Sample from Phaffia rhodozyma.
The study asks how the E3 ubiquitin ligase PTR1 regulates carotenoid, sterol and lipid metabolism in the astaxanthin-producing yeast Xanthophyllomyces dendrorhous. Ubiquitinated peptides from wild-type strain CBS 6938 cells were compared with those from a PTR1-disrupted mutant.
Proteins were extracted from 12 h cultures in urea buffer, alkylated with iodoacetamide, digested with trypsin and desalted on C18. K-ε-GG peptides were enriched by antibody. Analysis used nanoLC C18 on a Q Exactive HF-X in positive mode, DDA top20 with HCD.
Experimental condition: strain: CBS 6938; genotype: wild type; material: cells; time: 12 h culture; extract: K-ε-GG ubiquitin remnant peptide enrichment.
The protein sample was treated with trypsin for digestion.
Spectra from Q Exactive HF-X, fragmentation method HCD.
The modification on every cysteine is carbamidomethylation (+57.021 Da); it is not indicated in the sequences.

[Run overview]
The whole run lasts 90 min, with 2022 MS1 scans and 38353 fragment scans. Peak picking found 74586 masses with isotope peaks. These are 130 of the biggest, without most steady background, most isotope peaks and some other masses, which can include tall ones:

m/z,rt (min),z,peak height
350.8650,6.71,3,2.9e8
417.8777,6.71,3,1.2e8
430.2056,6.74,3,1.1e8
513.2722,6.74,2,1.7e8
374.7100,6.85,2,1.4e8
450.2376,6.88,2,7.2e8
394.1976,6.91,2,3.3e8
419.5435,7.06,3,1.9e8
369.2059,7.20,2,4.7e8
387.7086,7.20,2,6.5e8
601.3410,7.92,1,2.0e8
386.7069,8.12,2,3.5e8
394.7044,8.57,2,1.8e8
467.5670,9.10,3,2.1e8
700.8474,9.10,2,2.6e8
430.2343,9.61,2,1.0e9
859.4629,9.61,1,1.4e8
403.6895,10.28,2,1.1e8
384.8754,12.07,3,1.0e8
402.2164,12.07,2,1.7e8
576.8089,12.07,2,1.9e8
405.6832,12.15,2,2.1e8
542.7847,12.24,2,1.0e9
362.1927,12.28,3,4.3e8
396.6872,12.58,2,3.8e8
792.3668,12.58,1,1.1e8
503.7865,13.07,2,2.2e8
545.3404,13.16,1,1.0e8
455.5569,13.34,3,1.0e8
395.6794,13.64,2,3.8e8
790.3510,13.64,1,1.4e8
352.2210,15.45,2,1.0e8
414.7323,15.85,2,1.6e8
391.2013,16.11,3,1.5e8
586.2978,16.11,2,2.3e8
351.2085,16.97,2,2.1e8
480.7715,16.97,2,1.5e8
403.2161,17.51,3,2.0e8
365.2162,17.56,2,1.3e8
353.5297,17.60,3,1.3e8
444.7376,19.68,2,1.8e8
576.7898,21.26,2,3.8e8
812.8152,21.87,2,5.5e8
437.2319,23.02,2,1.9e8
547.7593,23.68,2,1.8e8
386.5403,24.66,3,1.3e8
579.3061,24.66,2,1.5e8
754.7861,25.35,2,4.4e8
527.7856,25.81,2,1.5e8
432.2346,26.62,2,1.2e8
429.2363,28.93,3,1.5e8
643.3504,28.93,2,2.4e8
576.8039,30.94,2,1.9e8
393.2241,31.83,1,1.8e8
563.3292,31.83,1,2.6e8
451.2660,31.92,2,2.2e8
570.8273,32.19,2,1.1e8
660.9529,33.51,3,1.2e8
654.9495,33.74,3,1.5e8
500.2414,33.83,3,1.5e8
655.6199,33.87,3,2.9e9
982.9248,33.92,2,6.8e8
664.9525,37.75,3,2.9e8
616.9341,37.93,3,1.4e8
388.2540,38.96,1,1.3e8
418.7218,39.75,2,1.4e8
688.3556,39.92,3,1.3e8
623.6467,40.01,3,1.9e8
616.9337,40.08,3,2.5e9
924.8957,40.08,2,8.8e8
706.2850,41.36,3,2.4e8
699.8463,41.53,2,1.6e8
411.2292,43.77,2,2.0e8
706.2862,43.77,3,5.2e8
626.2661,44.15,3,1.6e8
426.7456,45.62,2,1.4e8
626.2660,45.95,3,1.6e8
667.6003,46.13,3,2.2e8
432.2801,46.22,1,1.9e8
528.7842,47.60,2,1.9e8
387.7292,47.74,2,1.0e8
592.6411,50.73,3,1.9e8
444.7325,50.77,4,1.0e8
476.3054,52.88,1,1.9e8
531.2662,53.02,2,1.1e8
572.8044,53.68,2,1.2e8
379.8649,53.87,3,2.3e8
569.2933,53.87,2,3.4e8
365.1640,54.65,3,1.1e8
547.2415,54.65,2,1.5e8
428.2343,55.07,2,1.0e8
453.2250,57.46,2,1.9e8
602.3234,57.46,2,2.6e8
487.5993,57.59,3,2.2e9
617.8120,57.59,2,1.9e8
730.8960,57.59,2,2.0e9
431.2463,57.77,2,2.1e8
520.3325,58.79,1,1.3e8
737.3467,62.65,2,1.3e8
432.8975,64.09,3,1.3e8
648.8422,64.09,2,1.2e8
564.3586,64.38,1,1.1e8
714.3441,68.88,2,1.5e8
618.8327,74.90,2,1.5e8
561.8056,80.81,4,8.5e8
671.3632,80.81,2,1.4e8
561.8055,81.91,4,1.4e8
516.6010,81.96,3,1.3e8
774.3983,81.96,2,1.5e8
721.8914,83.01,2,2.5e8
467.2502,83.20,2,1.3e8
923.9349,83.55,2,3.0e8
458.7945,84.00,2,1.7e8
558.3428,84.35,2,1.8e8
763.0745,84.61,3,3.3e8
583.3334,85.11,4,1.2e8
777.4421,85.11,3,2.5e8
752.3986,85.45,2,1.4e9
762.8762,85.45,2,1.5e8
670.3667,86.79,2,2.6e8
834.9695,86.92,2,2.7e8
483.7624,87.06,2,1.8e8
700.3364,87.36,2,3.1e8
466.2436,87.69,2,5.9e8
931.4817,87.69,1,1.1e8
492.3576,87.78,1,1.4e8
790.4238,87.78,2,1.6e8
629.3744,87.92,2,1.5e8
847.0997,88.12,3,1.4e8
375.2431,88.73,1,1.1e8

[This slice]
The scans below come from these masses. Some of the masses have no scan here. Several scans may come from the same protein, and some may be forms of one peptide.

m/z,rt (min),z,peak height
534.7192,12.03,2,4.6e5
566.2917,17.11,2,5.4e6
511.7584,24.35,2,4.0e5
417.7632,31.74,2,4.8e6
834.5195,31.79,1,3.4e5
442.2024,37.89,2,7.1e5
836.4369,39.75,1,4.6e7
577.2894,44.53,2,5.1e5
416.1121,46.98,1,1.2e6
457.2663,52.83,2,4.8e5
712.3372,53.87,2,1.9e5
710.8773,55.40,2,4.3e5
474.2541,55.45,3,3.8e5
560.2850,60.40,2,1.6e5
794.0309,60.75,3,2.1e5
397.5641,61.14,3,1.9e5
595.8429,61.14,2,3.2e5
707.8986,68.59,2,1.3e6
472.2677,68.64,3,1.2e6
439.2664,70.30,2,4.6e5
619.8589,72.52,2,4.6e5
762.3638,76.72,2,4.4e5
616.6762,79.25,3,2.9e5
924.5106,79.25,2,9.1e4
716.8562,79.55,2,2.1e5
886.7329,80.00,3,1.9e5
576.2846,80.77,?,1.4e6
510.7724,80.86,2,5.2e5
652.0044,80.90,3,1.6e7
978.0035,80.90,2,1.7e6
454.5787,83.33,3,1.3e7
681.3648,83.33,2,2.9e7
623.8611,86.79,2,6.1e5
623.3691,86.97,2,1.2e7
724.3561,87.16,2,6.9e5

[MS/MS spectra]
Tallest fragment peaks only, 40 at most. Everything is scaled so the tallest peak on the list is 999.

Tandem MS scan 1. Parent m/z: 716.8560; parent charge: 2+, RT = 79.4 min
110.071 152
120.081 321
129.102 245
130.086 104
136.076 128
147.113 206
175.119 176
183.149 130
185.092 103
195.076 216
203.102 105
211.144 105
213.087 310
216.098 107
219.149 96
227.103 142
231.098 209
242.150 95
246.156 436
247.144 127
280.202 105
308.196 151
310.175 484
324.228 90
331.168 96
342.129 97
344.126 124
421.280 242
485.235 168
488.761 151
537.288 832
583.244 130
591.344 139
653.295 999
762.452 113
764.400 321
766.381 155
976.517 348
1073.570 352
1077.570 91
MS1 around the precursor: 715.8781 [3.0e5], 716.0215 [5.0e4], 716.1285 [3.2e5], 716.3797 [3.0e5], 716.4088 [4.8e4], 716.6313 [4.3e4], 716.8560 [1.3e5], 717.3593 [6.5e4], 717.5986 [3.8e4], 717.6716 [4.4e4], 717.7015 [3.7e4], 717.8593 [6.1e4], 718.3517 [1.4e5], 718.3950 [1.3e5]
Matched peaks:
y1: 147.113
y2: 310.175
y5: 653.295
y6: 766.381
y8: 976.517
y8^2: 488.761
y9: 1073.570
y9^2: 537.288
b2: 231.098
y1-H2O: 129.102
y1-NH3: 130.086
b2-H2O: 213.087
b3-H2O: 342.129
a2: 203.102
internal PL-CO: 183.149
internal PL: 211.144
internal EP: 227.103
internal PPL: 308.196
internal PLI: 324.228
internal PMD: 344.126
internal PPLI: 421.280
Y immonium: 136.076
What it could be:
* ETEPPLIPMDYK (0.99)

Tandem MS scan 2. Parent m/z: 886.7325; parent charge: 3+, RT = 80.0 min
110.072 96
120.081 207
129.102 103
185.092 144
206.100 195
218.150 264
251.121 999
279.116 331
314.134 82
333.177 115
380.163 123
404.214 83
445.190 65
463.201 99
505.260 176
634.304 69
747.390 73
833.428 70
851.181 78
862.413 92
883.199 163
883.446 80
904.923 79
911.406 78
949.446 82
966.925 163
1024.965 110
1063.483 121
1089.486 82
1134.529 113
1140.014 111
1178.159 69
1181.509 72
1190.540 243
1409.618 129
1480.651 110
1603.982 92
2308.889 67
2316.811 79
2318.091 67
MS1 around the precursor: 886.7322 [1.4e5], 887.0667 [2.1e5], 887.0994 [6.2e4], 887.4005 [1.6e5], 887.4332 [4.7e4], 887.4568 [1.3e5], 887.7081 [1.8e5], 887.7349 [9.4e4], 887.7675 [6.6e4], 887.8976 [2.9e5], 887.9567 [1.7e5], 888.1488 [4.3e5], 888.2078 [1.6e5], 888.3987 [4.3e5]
Matched peaks:
y2: 218.150
y3: 333.177
y4: 404.214
y5: 505.260
y6: 634.304
y7: 747.390
y8: 862.413
y9: 949.446
y10: 1063.483
y11: 1134.529
y14: 1409.618
y15: 1480.651
y18^2: 911.406
y20^2: 1024.965
y21^2: 1089.486
y22^2: 1140.014
y23^2: 1190.540
b2: 279.116
b3: 380.163
y1-H2O: 129.102
y19-NH3^2: 966.925
b4-H2O: 463.201
a2: 251.121
internal SDLE: 445.190
H immonium: 110.072
F immonium: 120.081
What it could be:
* MFTTEVQFGHAGSMANSDLETADAK (0.99)

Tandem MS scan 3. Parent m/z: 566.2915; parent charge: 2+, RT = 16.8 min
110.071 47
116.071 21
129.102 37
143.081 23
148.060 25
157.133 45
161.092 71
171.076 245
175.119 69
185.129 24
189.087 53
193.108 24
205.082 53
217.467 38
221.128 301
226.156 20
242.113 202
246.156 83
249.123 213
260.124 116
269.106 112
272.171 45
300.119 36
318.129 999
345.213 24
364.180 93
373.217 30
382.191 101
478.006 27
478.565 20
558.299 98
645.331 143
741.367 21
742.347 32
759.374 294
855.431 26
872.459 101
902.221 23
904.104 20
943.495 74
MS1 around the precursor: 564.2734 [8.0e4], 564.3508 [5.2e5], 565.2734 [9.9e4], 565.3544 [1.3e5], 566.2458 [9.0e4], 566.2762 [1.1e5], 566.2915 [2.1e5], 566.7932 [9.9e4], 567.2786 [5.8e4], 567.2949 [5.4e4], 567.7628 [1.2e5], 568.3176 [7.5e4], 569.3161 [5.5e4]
Matched peaks:
y1: 175.119
y2: 272.171
y3: 373.217
y5: 558.299
y6: 645.331
y8: 872.459
y9: 943.495
b2: 189.087
b3: 260.124
y8-NH3: 855.431
b2-H2O: 171.076
b3-H2O: 242.113
a2: 161.092
internal AL-CO: 157.133
internal AL: 185.129
What it could be:
* TSALNSGQTPR (0.99)

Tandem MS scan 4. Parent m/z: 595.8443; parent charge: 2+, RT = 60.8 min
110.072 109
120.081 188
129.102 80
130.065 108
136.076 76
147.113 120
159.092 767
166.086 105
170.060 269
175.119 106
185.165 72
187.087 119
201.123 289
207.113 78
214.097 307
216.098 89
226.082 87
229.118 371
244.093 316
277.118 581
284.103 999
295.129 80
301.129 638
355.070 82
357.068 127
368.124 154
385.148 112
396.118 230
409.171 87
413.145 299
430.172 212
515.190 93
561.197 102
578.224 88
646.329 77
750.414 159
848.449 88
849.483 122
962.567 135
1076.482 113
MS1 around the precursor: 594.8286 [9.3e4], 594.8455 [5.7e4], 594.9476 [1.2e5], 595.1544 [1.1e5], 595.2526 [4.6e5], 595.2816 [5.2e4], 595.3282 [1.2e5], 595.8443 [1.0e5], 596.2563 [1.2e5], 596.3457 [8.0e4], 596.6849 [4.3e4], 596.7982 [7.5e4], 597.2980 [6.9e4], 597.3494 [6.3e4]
Matched peaks:
y1: 147.113
y5: 750.414
y6: 849.483
y7: 962.567
b2: 229.118
y1-H2O: 129.102
a2: 201.123
F immonium: 120.081
What it could be:
* VELVK[GG]DFVK (0.99)

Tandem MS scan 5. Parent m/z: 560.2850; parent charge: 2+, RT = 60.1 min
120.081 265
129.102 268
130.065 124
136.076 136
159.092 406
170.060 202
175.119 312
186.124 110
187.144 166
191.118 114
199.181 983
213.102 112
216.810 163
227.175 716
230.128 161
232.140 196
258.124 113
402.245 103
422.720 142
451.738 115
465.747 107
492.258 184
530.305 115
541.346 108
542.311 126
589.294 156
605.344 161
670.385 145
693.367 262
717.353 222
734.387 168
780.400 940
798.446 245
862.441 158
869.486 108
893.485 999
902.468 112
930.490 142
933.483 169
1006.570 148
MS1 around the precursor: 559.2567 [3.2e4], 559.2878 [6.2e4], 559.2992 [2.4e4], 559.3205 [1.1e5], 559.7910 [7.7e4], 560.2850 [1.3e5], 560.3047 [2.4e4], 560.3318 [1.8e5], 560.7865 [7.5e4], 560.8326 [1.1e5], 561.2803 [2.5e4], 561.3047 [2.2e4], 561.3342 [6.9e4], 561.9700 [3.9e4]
Matched peaks:
y1: 175.119
y4: 492.258
y5: 605.344
y6: 734.387
y7: 862.441
y8: 933.483
b2: 258.124
y5-CH4SO: 541.346
y6-CH4SO: 670.385
y7-CH4SO: 798.446
y7-H2O^2: 422.720
y8-CH4SO: 869.486
a2: 230.128
W immonium: 159.092
What it could be:
* WAQELGM[Oxidation]IR (0.99)
Another precursor seems to contribute: ILISYQVQR (2+), giving b2 227.175, y3 402.245, y4 530.305, y5 693.367, y6 780.400, y7 893.485, y8 1006.570

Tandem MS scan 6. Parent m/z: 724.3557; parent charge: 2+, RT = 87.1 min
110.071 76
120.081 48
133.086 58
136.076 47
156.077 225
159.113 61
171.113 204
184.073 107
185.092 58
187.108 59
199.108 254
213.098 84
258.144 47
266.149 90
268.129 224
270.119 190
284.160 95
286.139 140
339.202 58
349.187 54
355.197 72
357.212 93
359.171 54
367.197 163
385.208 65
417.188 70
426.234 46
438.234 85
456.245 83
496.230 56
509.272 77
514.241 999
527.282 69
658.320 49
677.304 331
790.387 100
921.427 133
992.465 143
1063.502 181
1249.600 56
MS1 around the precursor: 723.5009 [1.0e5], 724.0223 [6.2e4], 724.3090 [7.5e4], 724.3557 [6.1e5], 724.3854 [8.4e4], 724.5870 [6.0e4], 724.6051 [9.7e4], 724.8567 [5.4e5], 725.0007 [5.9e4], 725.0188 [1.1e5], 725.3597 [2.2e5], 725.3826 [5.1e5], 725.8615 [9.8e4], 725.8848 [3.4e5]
Matched peaks:
y1: 156.077
y2: 213.098
y3: 270.119
y4: 417.188
y5: 514.241
y6: 677.304
y7: 790.387
y8: 921.427
y9: 992.465
y10: 1063.502
y12: 1249.600
b2: 199.108
b3: 286.139
b4: 385.208
b5: 456.245
b6: 527.282
b7: 658.320
b3-H2O: 268.129
b4-H2O: 367.197
b5-H2O: 438.234
b6-H2O: 509.272
a2: 171.113
a3: 258.144
a4: 357.212
internal SV-CO: 159.113
internal PS: 185.092
internal SV: 187.108
internal PSV-H2O: 266.149
internal PSV: 284.160
internal PSVA: 355.197
internal PFGG: 359.171
internal PSVAA: 426.234
H immonium: 110.071
F immonium: 120.081
Y immonium: 136.076
What it could be:
* TPSVAAMIYPFGGH (0.99)

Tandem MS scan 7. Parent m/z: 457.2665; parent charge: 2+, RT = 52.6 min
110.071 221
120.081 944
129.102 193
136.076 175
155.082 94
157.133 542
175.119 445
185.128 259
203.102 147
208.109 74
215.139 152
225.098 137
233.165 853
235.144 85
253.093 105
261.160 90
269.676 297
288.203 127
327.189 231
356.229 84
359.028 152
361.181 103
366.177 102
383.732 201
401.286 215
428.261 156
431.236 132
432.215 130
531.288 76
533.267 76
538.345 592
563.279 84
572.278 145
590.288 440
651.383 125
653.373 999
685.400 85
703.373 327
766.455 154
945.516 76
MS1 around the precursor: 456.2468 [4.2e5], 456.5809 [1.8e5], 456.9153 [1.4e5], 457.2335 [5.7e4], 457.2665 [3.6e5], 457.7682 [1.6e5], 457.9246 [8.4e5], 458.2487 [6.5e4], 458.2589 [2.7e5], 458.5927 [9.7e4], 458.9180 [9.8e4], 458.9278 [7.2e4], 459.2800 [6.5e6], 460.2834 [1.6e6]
Matched peaks:
y1: 175.119
y2: 288.203
y3: 401.286
y4: 538.345
y4^2: 269.676
y5: 653.373
y5^2: 327.189
y6: 766.455
y6^2: 383.732
b2: 261.160
a2: 233.165
internal DH-CO: 225.098
internal DH: 253.093
internal IDH: 366.177
H immonium: 110.071
F immonium: 120.081
What it could be:
* FIDHLLR (0.99)

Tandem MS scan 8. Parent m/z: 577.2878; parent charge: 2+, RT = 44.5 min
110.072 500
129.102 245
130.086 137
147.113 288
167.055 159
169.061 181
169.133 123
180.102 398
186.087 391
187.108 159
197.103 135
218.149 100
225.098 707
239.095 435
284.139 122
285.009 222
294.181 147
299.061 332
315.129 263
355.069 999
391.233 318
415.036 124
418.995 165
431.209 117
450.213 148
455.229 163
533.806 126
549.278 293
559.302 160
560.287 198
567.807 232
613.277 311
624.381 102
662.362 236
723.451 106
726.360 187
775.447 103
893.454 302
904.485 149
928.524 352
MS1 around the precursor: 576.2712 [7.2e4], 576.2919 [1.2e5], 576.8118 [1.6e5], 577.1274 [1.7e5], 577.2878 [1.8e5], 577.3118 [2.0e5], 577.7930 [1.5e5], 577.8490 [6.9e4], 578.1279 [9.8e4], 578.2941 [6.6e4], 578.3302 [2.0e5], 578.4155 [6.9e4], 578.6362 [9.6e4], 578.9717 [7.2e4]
Matched peaks:
y4: 450.213
y5: 613.277
y6: 726.360
b2: 186.087
b3: 315.129
y5-CH4SO: 549.278
y6-CH4SO: 662.362
y7-CH4SO: 775.447
y8-CH4SO: 904.485
b2-NH3: 169.061
What it could be:
* GQELLYAGM[Oxidation]R (0.90)

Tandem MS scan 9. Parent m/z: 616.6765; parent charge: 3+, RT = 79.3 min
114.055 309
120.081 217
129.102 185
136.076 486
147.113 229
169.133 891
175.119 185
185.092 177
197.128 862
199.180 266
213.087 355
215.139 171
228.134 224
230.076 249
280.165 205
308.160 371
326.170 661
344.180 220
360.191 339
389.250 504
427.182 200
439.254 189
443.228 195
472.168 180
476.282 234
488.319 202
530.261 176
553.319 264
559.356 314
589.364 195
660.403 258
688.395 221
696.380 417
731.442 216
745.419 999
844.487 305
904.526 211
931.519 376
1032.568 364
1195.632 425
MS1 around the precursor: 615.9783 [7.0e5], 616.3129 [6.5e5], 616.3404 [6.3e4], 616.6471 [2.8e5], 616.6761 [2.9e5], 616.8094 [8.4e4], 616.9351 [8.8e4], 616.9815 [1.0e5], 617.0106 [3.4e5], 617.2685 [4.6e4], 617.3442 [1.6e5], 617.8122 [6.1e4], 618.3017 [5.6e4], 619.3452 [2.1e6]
Matched peaks:
y1: 147.113
y2: 389.250
y3: 488.319
y4: 559.356
y5: 688.395
y6: 745.419
y7: 844.487
y8: 931.519
y9: 1032.568
y10: 1195.632
y12^2: 696.380
b3: 344.180
y1-H2O: 129.102
b2-H2O: 213.087
b3-H2O: 326.170
b4-H2O: 439.254
internal PV-CO: 169.133
internal PV: 197.128
internal TL: 215.139
internal PVY: 360.191
Y immonium: 136.076
What it could be:
* ETLLPVYTSVGEAVK[GG]K (0.99)

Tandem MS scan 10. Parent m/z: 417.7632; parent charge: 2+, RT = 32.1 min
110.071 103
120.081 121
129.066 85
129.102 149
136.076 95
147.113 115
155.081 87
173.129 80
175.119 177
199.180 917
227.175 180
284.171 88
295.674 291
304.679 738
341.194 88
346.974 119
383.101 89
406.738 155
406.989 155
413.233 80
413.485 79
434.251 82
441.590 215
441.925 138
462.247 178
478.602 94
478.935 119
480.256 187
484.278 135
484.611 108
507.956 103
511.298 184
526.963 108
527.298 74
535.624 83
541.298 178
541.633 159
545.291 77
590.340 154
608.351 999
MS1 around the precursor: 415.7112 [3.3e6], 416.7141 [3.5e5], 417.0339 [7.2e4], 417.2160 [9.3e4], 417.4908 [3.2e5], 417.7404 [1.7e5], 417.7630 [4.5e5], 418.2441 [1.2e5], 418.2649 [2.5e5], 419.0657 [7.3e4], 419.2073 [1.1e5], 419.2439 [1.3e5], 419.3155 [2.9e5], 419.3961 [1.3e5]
Matched peaks:
y1: 147.113
y2: 284.171
y3: 341.194
y5: 511.298
y6: 608.351
y6^2: 304.679
b2: 227.175
y1-H2O: 129.102
a2: 199.180
internal PG: 155.081
internal PGIGH: 462.247
H immonium: 110.071
What it could be:
* LIPGIGHK (0.98)

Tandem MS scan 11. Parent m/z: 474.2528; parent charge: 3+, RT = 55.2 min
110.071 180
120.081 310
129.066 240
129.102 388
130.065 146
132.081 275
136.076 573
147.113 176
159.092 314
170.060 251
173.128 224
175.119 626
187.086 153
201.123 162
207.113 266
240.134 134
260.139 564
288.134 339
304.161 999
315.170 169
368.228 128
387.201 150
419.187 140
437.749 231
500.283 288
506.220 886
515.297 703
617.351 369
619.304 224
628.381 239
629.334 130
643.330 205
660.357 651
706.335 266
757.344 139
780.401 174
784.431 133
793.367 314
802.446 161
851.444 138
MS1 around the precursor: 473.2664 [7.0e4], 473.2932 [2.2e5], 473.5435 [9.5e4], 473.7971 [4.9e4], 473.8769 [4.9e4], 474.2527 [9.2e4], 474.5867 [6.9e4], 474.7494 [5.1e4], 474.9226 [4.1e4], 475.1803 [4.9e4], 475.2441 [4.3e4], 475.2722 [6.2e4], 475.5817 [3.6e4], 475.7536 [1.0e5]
Matched peaks:
y1: 175.119
y2: 304.161
y3: 419.187
y4: 506.220
y5: 619.304
y6: 706.335
y7: 793.367
b4: 368.228
b5: 515.297
b6: 628.381
b8: 802.446
b8-H2O: 784.431
internal IS-CO: 173.128
internal IS: 201.123
internal PAA: 240.134
internal PAAF: 387.201
internal PAAFI: 500.283
F immonium: 120.081
What it could be:
* KPAAFISSISDER (0.99)

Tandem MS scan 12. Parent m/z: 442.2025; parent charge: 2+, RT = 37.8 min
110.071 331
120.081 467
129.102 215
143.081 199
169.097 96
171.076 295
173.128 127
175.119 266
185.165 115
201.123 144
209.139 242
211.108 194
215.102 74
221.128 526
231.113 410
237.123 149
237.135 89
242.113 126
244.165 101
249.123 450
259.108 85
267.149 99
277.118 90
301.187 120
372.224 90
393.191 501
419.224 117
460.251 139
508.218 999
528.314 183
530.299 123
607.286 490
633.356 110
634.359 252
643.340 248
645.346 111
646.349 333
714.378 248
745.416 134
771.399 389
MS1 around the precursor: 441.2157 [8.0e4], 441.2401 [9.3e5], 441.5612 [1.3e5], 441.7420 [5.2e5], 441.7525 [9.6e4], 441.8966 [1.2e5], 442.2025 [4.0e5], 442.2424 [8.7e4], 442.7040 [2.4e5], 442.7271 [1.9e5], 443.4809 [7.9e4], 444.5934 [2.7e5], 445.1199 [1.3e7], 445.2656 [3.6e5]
Matched peaks:
y1: 175.119
y3: 393.191
y4: 508.218
y5: 607.286
b2: 277.118
b2-H2O: 259.108
a2: 249.123
F immonium: 120.081
What it could be:
* EFVDSMR (0.98)

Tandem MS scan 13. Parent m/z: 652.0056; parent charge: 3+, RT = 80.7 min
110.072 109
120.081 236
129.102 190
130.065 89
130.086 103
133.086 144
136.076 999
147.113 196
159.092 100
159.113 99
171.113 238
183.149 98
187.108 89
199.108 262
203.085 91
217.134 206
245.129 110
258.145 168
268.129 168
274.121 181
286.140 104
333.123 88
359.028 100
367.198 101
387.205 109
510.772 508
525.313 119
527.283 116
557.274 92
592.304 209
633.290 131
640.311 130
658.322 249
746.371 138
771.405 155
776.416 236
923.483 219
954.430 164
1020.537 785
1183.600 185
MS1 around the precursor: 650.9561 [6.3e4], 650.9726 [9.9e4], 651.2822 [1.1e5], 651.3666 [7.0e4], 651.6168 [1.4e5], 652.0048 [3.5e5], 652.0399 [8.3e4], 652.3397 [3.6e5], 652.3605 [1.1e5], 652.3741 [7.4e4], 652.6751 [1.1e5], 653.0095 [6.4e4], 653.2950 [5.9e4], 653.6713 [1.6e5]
Relative to scan 6, this peptide measures about 506.30 Da heavier. The peaks in common include that scan's b2, b3, b6 and b7. Shifted by that mass: scan 6's y3 to 776.416 (y7 here), y4 to 923.483 (y8 here), y5 to 1020.537 (y9 here), y6 to 1183.600 (y10 here).
Matched peaks:
y1: 147.113
y4: 525.313
y7: 776.416
y8: 923.483
y9: 1020.537
y9^2: 510.772
y10: 1183.600
y10^2: 592.304
b2: 199.108
b3: 286.140
b6: 527.283
b7: 658.322
b8: 771.405
y1-H2O: 129.102
y1-NH3: 130.086
b3-H2O: 268.129
b4-H2O: 367.198
b7-H2O: 640.311
a2: 171.113
a3: 258.145
internal SV-CO: 159.113
internal SV: 187.108
internal AM: 203.085
internal PF-CO: 217.134
internal PF: 245.129
internal AAM: 274.121
internal AAMI: 387.205
internal PSVAAM: 557.274
internal PFGGHH: 633.290
H immonium: 110.072
F immonium: 120.081
Y immonium: 136.076
What it could be:
* TPSVAAMIYPFGGHHIQK (0.99)

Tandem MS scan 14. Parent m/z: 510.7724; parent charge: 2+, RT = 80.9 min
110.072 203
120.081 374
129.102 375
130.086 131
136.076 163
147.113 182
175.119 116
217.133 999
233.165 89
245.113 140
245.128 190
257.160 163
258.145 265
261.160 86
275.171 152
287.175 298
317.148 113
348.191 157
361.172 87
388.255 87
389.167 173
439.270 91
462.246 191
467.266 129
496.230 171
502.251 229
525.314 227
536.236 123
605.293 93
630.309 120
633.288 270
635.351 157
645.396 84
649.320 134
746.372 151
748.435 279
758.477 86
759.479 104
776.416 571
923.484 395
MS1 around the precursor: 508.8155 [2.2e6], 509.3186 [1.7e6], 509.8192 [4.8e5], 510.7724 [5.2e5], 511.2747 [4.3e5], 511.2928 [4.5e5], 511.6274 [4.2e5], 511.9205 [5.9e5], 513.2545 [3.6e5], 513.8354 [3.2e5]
Relative to scan 13, the neutral mass is about 933.46 Da lighter. Shared peaks include scan 13's y1, y4, y7 and y8.
Matched peaks:
y1: 147.113
y2: 275.171
y3: 388.255
y4: 525.314
y7: 776.416
y8: 923.484
y8^2: 462.246
b2: 245.128
b5: 496.230
b6: 633.288
b6^2: 317.148
b7: 746.372
y1-H2O: 129.102
y1-NH3: 130.086
y2-H2O: 257.160
y2-NH3: 258.145
a2: 217.133
a6: 605.293
internal GGHH: 389.167
H immonium: 110.072
F immonium: 120.081
What it could be:
* PFGGHHIQK (0.99)

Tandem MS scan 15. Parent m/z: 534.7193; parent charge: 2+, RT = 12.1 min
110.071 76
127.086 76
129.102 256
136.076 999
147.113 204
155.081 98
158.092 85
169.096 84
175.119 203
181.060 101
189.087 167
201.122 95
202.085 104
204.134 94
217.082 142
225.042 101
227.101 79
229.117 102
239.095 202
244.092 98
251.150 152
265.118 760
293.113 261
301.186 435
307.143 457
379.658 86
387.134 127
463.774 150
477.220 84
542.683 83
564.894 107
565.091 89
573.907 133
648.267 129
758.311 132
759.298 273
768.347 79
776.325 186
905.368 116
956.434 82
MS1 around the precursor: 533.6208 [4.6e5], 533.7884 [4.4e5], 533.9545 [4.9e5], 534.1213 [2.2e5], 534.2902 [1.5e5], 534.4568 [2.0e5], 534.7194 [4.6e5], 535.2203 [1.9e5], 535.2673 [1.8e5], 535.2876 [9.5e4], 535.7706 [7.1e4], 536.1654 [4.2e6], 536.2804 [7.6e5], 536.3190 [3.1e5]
Matched peaks:
y1: 147.113
y2: 307.143
y5: 648.267
y6: 776.325
y7: 905.368
b2: 293.113
y1-H2O: 129.102
y6-H2O: 758.311
y6-NH3: 759.298
y6-H2O^2: 379.658
a2: 265.118
internal PE: 227.101
internal QD: 244.092
internal PEC: 387.134
Y immonium: 136.076
What it could be:
* YEQDPECK (0.99)

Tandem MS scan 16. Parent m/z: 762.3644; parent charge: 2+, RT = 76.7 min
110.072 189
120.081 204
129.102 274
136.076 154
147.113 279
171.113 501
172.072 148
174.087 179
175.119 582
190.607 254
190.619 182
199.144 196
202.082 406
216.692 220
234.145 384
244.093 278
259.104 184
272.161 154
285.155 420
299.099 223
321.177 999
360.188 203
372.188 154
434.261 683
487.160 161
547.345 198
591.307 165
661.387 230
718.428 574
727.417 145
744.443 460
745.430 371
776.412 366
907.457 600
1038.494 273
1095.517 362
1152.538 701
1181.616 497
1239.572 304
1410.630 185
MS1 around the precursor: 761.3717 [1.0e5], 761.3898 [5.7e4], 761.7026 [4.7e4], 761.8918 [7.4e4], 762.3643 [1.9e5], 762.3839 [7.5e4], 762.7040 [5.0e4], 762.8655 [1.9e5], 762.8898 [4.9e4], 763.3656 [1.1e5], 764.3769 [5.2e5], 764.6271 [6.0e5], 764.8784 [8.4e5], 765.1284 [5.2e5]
Matched peaks:
y1: 147.113
y2: 234.145
y3: 321.177
y4: 434.261
y5: 547.345
y6: 661.387
y7: 776.412
y8: 907.457
y9: 1038.494
y10: 1095.517
y11: 1152.538
y12: 1239.572
y14: 1410.630
b2: 171.113
b3: 285.155
b4: 372.188
y1-H2O: 129.102
internal GN: 172.072
internal NS-CO: 174.087
internal NS: 202.082
internal GNS: 259.104
What it could be:
* IGNSGGMMDNILSSK (0.99)

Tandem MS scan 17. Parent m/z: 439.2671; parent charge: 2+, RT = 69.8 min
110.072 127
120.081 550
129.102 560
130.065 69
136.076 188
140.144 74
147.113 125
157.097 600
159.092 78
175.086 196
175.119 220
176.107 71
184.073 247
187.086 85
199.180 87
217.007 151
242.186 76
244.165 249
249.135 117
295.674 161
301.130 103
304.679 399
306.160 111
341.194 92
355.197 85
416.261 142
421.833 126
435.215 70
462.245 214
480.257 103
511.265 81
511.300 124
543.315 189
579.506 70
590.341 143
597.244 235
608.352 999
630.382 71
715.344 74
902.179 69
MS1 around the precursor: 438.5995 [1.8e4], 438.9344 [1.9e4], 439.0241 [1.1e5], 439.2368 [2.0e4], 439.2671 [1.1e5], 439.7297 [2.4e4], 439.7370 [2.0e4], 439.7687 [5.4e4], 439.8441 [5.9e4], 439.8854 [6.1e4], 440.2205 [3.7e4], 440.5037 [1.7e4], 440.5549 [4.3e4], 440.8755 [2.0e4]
Relative to scan 10, the neutral mass is about 43.01 Da heavier. Recurring here: scan 10's y1, y3, y5, y6 and y6^2.
Matched peaks:
y1: 147.113
y3: 341.194
y5: 511.300
y6: 608.352
y6^2: 304.679
b1: 157.097
a1: 129.102
a2: 242.186
internal PGIGH: 462.245
H immonium: 110.072
What it could be:
* [Carbamyl]-LIPGIGHK (0.90)

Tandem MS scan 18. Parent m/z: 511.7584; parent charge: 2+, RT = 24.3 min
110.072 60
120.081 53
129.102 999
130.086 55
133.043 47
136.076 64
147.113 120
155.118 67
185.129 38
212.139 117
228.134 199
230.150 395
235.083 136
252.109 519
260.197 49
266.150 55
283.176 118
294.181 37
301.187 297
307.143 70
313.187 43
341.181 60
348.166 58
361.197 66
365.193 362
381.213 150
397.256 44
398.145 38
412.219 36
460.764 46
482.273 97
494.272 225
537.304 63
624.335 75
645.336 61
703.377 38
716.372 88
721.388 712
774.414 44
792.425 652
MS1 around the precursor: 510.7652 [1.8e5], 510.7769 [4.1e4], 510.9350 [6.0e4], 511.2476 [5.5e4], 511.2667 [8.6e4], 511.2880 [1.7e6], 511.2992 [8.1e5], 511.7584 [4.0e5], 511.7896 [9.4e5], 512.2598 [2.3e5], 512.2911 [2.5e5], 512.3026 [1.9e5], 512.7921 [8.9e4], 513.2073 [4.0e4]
Matched peaks:
y1: 147.113
y2: 307.143
b4: 482.273
b5: 645.336
b6: 716.372
y1-H2O: 129.102
y1-NH3: 130.086
C(cam) immonium: 133.043
Y immonium: 136.076
What it could be:
* RLPDYACK (0.90)
Another precursor seems to contribute: TKAPSGVSFK (2+), giving b2 230.150, y2 294.181, b3 301.187, y3 381.213, y5 537.304, y6 624.335, y7 721.388, y8 792.425

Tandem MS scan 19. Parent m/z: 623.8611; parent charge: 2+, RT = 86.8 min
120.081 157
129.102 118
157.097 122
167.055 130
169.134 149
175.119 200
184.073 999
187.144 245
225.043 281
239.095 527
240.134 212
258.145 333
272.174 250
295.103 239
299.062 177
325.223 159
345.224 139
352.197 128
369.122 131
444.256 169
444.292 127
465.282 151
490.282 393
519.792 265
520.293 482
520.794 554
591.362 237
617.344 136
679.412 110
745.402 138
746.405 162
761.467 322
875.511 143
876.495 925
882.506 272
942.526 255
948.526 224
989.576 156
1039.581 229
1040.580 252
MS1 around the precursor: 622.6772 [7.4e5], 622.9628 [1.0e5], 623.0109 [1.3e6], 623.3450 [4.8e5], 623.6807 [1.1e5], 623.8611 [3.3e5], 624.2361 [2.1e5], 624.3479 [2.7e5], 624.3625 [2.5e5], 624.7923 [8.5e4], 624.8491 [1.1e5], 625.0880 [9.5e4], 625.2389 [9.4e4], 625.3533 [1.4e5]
Matched peaks:
y1: 175.119
y3: 345.224
y4: 444.292
y5: 591.362
y7: 761.467
y8: 876.495
y9: 989.576
b2: 157.097
b3: 258.145
b3-H2O: 240.134
a2: 129.102
F immonium: 120.081
What it could be:
* VGTLN[Deamidated]GLFVLGR (0.99)

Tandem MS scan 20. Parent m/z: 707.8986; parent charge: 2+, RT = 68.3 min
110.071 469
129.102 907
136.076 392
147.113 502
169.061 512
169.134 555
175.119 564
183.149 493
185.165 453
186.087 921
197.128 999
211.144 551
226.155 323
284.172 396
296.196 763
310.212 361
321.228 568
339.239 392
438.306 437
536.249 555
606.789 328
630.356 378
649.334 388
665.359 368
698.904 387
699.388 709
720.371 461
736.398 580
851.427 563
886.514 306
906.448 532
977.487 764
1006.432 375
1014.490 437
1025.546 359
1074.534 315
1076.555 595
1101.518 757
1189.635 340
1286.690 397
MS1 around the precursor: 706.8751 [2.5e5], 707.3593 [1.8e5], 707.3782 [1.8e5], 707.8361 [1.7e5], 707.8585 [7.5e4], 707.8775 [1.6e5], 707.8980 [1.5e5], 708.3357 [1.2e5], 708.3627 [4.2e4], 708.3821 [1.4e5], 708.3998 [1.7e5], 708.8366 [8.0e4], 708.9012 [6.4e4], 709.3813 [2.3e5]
Matched peaks:
y1: 147.113
y5: 536.249
y6: 649.334
y7: 720.371
y8: 906.448
y9: 977.487
y10: 1076.555
y11: 1189.635
y12: 1286.690
b2: 226.155
b3: 339.239
b4: 438.306
y1-H2O: 129.102
b3-H2O: 321.228
precursor-NH3^2: 699.388
internal PIV: 310.212
What it could be:
* KPIVAWAIGTCAK (0.99)
Another precursor seems to contribute: GQQSYDATEIFR (2+), giving y1 175.119, b2 186.087, y5 665.359, y6 736.398, y7 851.427, y8 1014.490, y9 1101.518

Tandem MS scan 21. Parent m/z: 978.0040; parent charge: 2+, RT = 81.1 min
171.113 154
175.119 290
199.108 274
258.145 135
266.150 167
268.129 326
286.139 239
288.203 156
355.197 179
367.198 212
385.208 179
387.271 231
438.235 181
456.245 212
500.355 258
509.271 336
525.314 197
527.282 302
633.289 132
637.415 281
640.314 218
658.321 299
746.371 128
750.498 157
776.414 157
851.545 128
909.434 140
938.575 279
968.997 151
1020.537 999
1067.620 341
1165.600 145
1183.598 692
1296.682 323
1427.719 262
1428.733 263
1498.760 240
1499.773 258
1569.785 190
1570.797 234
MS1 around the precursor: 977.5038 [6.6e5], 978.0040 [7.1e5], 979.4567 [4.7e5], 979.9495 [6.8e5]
Matched peaks:
y4: 525.314
y7: 776.414
y9: 1020.537
y10: 1183.598
y11: 1296.682
y12: 1427.719
y13: 1498.760
y14: 1569.785
b2: 199.108
b3: 286.139
b4: 385.208
b5: 456.245
b6: 527.282
b7: 658.321
b3-H2O: 268.129
b4-H2O: 367.198
b5-H2O: 438.235
b6-H2O: 509.271
b7-H2O: 640.314
a2: 171.113
a3: 258.145
precursor-NH3^2: 968.997
internal PSVA: 355.197
internal PFGGHH: 633.289
y12+i: 1428.733
y13+i: 1499.773
y14+i: 1570.797
What it could be:
* TPSVAAMIYPFGGHHIQK at M+1 (0.99)

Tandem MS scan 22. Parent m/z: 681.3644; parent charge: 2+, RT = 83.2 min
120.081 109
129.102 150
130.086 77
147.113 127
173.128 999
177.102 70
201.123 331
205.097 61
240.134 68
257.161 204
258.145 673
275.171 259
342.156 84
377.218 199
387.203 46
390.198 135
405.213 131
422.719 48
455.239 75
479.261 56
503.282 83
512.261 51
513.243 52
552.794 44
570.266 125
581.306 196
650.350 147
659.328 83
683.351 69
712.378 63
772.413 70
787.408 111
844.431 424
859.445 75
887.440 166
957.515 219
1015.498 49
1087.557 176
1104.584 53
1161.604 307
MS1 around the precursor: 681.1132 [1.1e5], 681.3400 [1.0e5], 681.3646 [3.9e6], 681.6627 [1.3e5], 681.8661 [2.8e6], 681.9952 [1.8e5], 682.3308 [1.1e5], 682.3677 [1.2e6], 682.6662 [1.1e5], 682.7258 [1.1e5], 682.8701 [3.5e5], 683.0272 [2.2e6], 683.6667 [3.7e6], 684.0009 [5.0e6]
Matched peaks:
y1: 147.113
y2: 275.171
y3: 390.198
y4: 503.282
y5: 650.350
y6: 787.408
y7: 844.431
y7^2: 422.719
y8: 957.515
y8^2: 479.261
y9: 1104.584
y9^2: 552.794
y10: 1161.604
y10^2: 581.306
b2: 201.123
b3: 258.145
b4: 405.213
b7: 712.378
b8: 859.445
b10: 1087.557
y1-H2O: 129.102
y1-NH3: 130.086
y2-H2O: 257.161
b3-H2O: 240.134
b4-H2O: 387.203
a2: 173.128
a4: 377.218
internal GF-CO: 177.102
internal GF: 205.097
internal GHF: 342.156
internal FIGH: 455.239
internal HFID: 513.243
F immonium: 120.081
What it could be:
* SIGFIGHFIDQK (0.99)

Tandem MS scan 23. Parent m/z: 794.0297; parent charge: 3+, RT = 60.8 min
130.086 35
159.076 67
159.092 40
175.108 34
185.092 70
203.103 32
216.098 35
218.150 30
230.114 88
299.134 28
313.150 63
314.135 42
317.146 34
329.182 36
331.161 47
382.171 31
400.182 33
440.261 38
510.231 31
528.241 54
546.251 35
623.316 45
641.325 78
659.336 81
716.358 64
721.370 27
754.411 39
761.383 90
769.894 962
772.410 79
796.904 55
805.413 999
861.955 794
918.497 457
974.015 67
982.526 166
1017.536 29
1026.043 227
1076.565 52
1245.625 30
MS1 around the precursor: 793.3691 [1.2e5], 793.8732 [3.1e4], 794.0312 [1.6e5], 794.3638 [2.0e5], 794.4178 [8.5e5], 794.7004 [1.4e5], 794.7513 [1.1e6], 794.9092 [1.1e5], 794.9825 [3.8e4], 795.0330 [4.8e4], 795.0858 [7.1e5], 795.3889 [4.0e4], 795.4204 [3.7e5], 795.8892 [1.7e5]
Matched peaks:
y2: 218.150
b2: 203.103
y1-NH3: 130.086
b2-H2O: 185.092
b3-H2O: 314.135
a2: 175.108
What it could be:
* TTEVQFGHAGSMANSDLETADAK (0.35)

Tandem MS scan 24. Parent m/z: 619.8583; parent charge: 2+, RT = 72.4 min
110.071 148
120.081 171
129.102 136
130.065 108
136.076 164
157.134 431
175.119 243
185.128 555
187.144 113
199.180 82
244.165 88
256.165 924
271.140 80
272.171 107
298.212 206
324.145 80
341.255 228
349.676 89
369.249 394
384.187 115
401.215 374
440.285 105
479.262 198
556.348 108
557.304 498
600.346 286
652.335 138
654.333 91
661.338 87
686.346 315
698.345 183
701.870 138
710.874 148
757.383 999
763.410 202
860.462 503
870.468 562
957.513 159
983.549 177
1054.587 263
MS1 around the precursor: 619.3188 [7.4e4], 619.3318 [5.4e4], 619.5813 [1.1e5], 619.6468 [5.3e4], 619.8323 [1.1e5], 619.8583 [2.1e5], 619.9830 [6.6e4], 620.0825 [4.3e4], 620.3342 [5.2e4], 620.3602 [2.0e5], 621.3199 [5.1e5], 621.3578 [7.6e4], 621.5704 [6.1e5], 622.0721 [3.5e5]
Matched peaks:
y1: 175.119
y3: 401.215
y5: 557.304
y6: 686.346
y7: 757.383
y8: 870.468
y9: 983.549
y10: 1054.587
b2: 185.128
b3: 256.165
b4: 369.249
y3-NH3: 384.187
a2: 157.134
a4: 341.255
internal IAL: 298.212
What it could be:
* AIALIAEGVPER (0.99)

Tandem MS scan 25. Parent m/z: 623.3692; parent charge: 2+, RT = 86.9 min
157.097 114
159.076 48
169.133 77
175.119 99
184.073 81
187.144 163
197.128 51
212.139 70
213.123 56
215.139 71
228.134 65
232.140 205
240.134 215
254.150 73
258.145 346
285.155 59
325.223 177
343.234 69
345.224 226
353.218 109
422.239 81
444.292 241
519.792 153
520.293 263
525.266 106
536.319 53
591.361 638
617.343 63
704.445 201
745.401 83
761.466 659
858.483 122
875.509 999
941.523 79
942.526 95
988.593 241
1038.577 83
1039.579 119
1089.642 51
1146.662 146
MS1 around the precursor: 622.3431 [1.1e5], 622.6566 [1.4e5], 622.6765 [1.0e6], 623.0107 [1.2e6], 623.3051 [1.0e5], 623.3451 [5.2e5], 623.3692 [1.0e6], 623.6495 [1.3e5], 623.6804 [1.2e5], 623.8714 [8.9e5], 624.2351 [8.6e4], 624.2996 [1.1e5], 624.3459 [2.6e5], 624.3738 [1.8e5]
Against scan 19, the neutral mass is about 0.98 Da lighter. Shared peaks include that scan's b2, b3, y1, y3, y4, y5 and y7. Shifted by that mass: scan 19's y8 to 875.509, y9 to 988.593.
Matched peaks:
y1: 175.119
y2: 232.140
y3: 345.224
y4: 444.292
y5: 591.361
y6: 704.445
y7: 761.466
y8: 875.509
y9: 988.593
y10: 1089.642
y11: 1146.662
b2: 157.097
b3: 258.145
y8-NH3: 858.483
y10-H2O^2: 536.319
b3-H2O: 240.134
b4-H2O: 353.218
b6-NH3: 525.266
internal GT: 159.076
internal TL-CO: 187.144
internal TL-H2O: 197.128
internal TL: 215.139
internal LN: 228.134
internal LNG: 285.155
What it could be:
* VGTLNGLFVLGR (0.99)
Another precursor seems to contribute: TSSGPLATLPPVQTMLPR (3+), giving y5 617.343, y6 745.401, y8 941.523, y9 1038.577

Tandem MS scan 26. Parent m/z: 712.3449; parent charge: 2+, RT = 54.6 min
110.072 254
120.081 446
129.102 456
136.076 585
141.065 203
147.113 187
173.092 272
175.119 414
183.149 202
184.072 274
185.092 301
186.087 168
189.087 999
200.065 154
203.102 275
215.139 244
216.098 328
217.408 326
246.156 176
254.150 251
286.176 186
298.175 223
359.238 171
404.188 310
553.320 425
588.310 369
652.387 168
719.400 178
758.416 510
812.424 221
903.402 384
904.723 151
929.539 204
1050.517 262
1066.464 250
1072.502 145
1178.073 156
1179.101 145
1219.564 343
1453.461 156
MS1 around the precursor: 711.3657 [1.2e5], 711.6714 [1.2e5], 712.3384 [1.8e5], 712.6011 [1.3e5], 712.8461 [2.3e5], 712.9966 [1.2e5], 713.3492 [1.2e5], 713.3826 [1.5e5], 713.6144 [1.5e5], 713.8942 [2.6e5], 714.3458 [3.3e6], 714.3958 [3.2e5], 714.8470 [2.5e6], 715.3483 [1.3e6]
Matched peaks:
y1: 175.119
y4: 404.188
y6: 588.310
y8: 758.416
y10: 1050.517
b2: 216.098
Y immonium: 136.076
What it could be:
* TNGTYEGIAIGGDR (0.90)

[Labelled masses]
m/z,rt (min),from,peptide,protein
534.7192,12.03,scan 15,YEQDPECK,ACL1
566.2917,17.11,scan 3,TSALNSGQTPR,ACL1
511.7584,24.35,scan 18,RLPDYACK,ACL1
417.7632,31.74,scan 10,LIPGIGHK,ACL1
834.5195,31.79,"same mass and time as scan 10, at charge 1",LIPGIGHK,ACL1
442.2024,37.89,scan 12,EFVDSMR,ACL1
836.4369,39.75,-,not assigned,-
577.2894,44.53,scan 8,GQELLYAGM[Oxidation]R,ACL1
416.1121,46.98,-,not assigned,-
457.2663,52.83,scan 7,FIDHLLR,ACL1
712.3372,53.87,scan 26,TNGTYEGIAIGGDR,ACL1
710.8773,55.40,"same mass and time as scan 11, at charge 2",KPAAFISSISDER,ACL1
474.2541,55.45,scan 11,KPAAFISSISDER,ACL1
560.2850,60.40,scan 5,WAQELGM[Oxidation]IR,ACL1
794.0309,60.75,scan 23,TTEVQFGHAGSMANSDLETADAK (only a guess),"ACL1, if the peptide is right"
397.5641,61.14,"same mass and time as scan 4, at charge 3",VELVK[GG]DFVK,ACL1
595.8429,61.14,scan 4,VELVK[GG]DFVK,ACL1
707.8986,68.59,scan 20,KPIVAWAIGTCAK,ACL1
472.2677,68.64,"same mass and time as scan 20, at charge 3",KPIVAWAIGTCAK,ACL1
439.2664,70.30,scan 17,[Carbamyl]-LIPGIGHK,ACL1
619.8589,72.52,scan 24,AIALIAEGVPER,ACL1
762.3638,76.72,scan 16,IGNSGGMMDNILSSK,ACL1
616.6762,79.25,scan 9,ETLLPVYTSVGEAVK[GG]K,ACL1
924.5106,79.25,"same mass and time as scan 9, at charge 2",ETLLPVYTSVGEAVK[GG]K,ACL1
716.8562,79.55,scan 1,ETEPPLIPMDYK,ACL1
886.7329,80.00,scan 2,MFTTEVQFGHAGSMANSDLETADAK,ACL1
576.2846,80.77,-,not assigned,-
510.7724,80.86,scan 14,PFGGHHIQK,ACL1
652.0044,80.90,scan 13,TPSVAAMIYPFGGHHIQK,ACL1
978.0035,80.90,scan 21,TPSVAAMIYPFGGHHIQK at M+1,ACL1
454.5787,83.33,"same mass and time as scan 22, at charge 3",SIGFIGHFIDQK,ACL1
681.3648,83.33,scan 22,SIGFIGHFIDQK,ACL1
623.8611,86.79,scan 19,VGTLN[Deamidated]GLFVLGR,ACL1
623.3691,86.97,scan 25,VGTLNGLFVLGR,ACL1
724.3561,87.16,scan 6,TPSVAAMIYPFGGH,ACL1

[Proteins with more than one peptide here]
- Scans 1, 2, 3, 4, 5, 6, 7, 8, 9, 10, 11, 12, 13, 14, 15, 16, 17, 18, 19, 20, 21, 22, 24, 25 and 26: 22 peptides of ATP-citrate synthase (ACL1, A0A0K0NLA0, Phaffia rhodozyma). These scans cover residues 566-583, 590-605, 636-647, 679-693, 721-734, 740-754, 781-818, 858-901, 924-931, 990-1007, 1012-1019, 1030-1038 and 1097-1120 of its 1150 residues. Scan 23 may belong here too.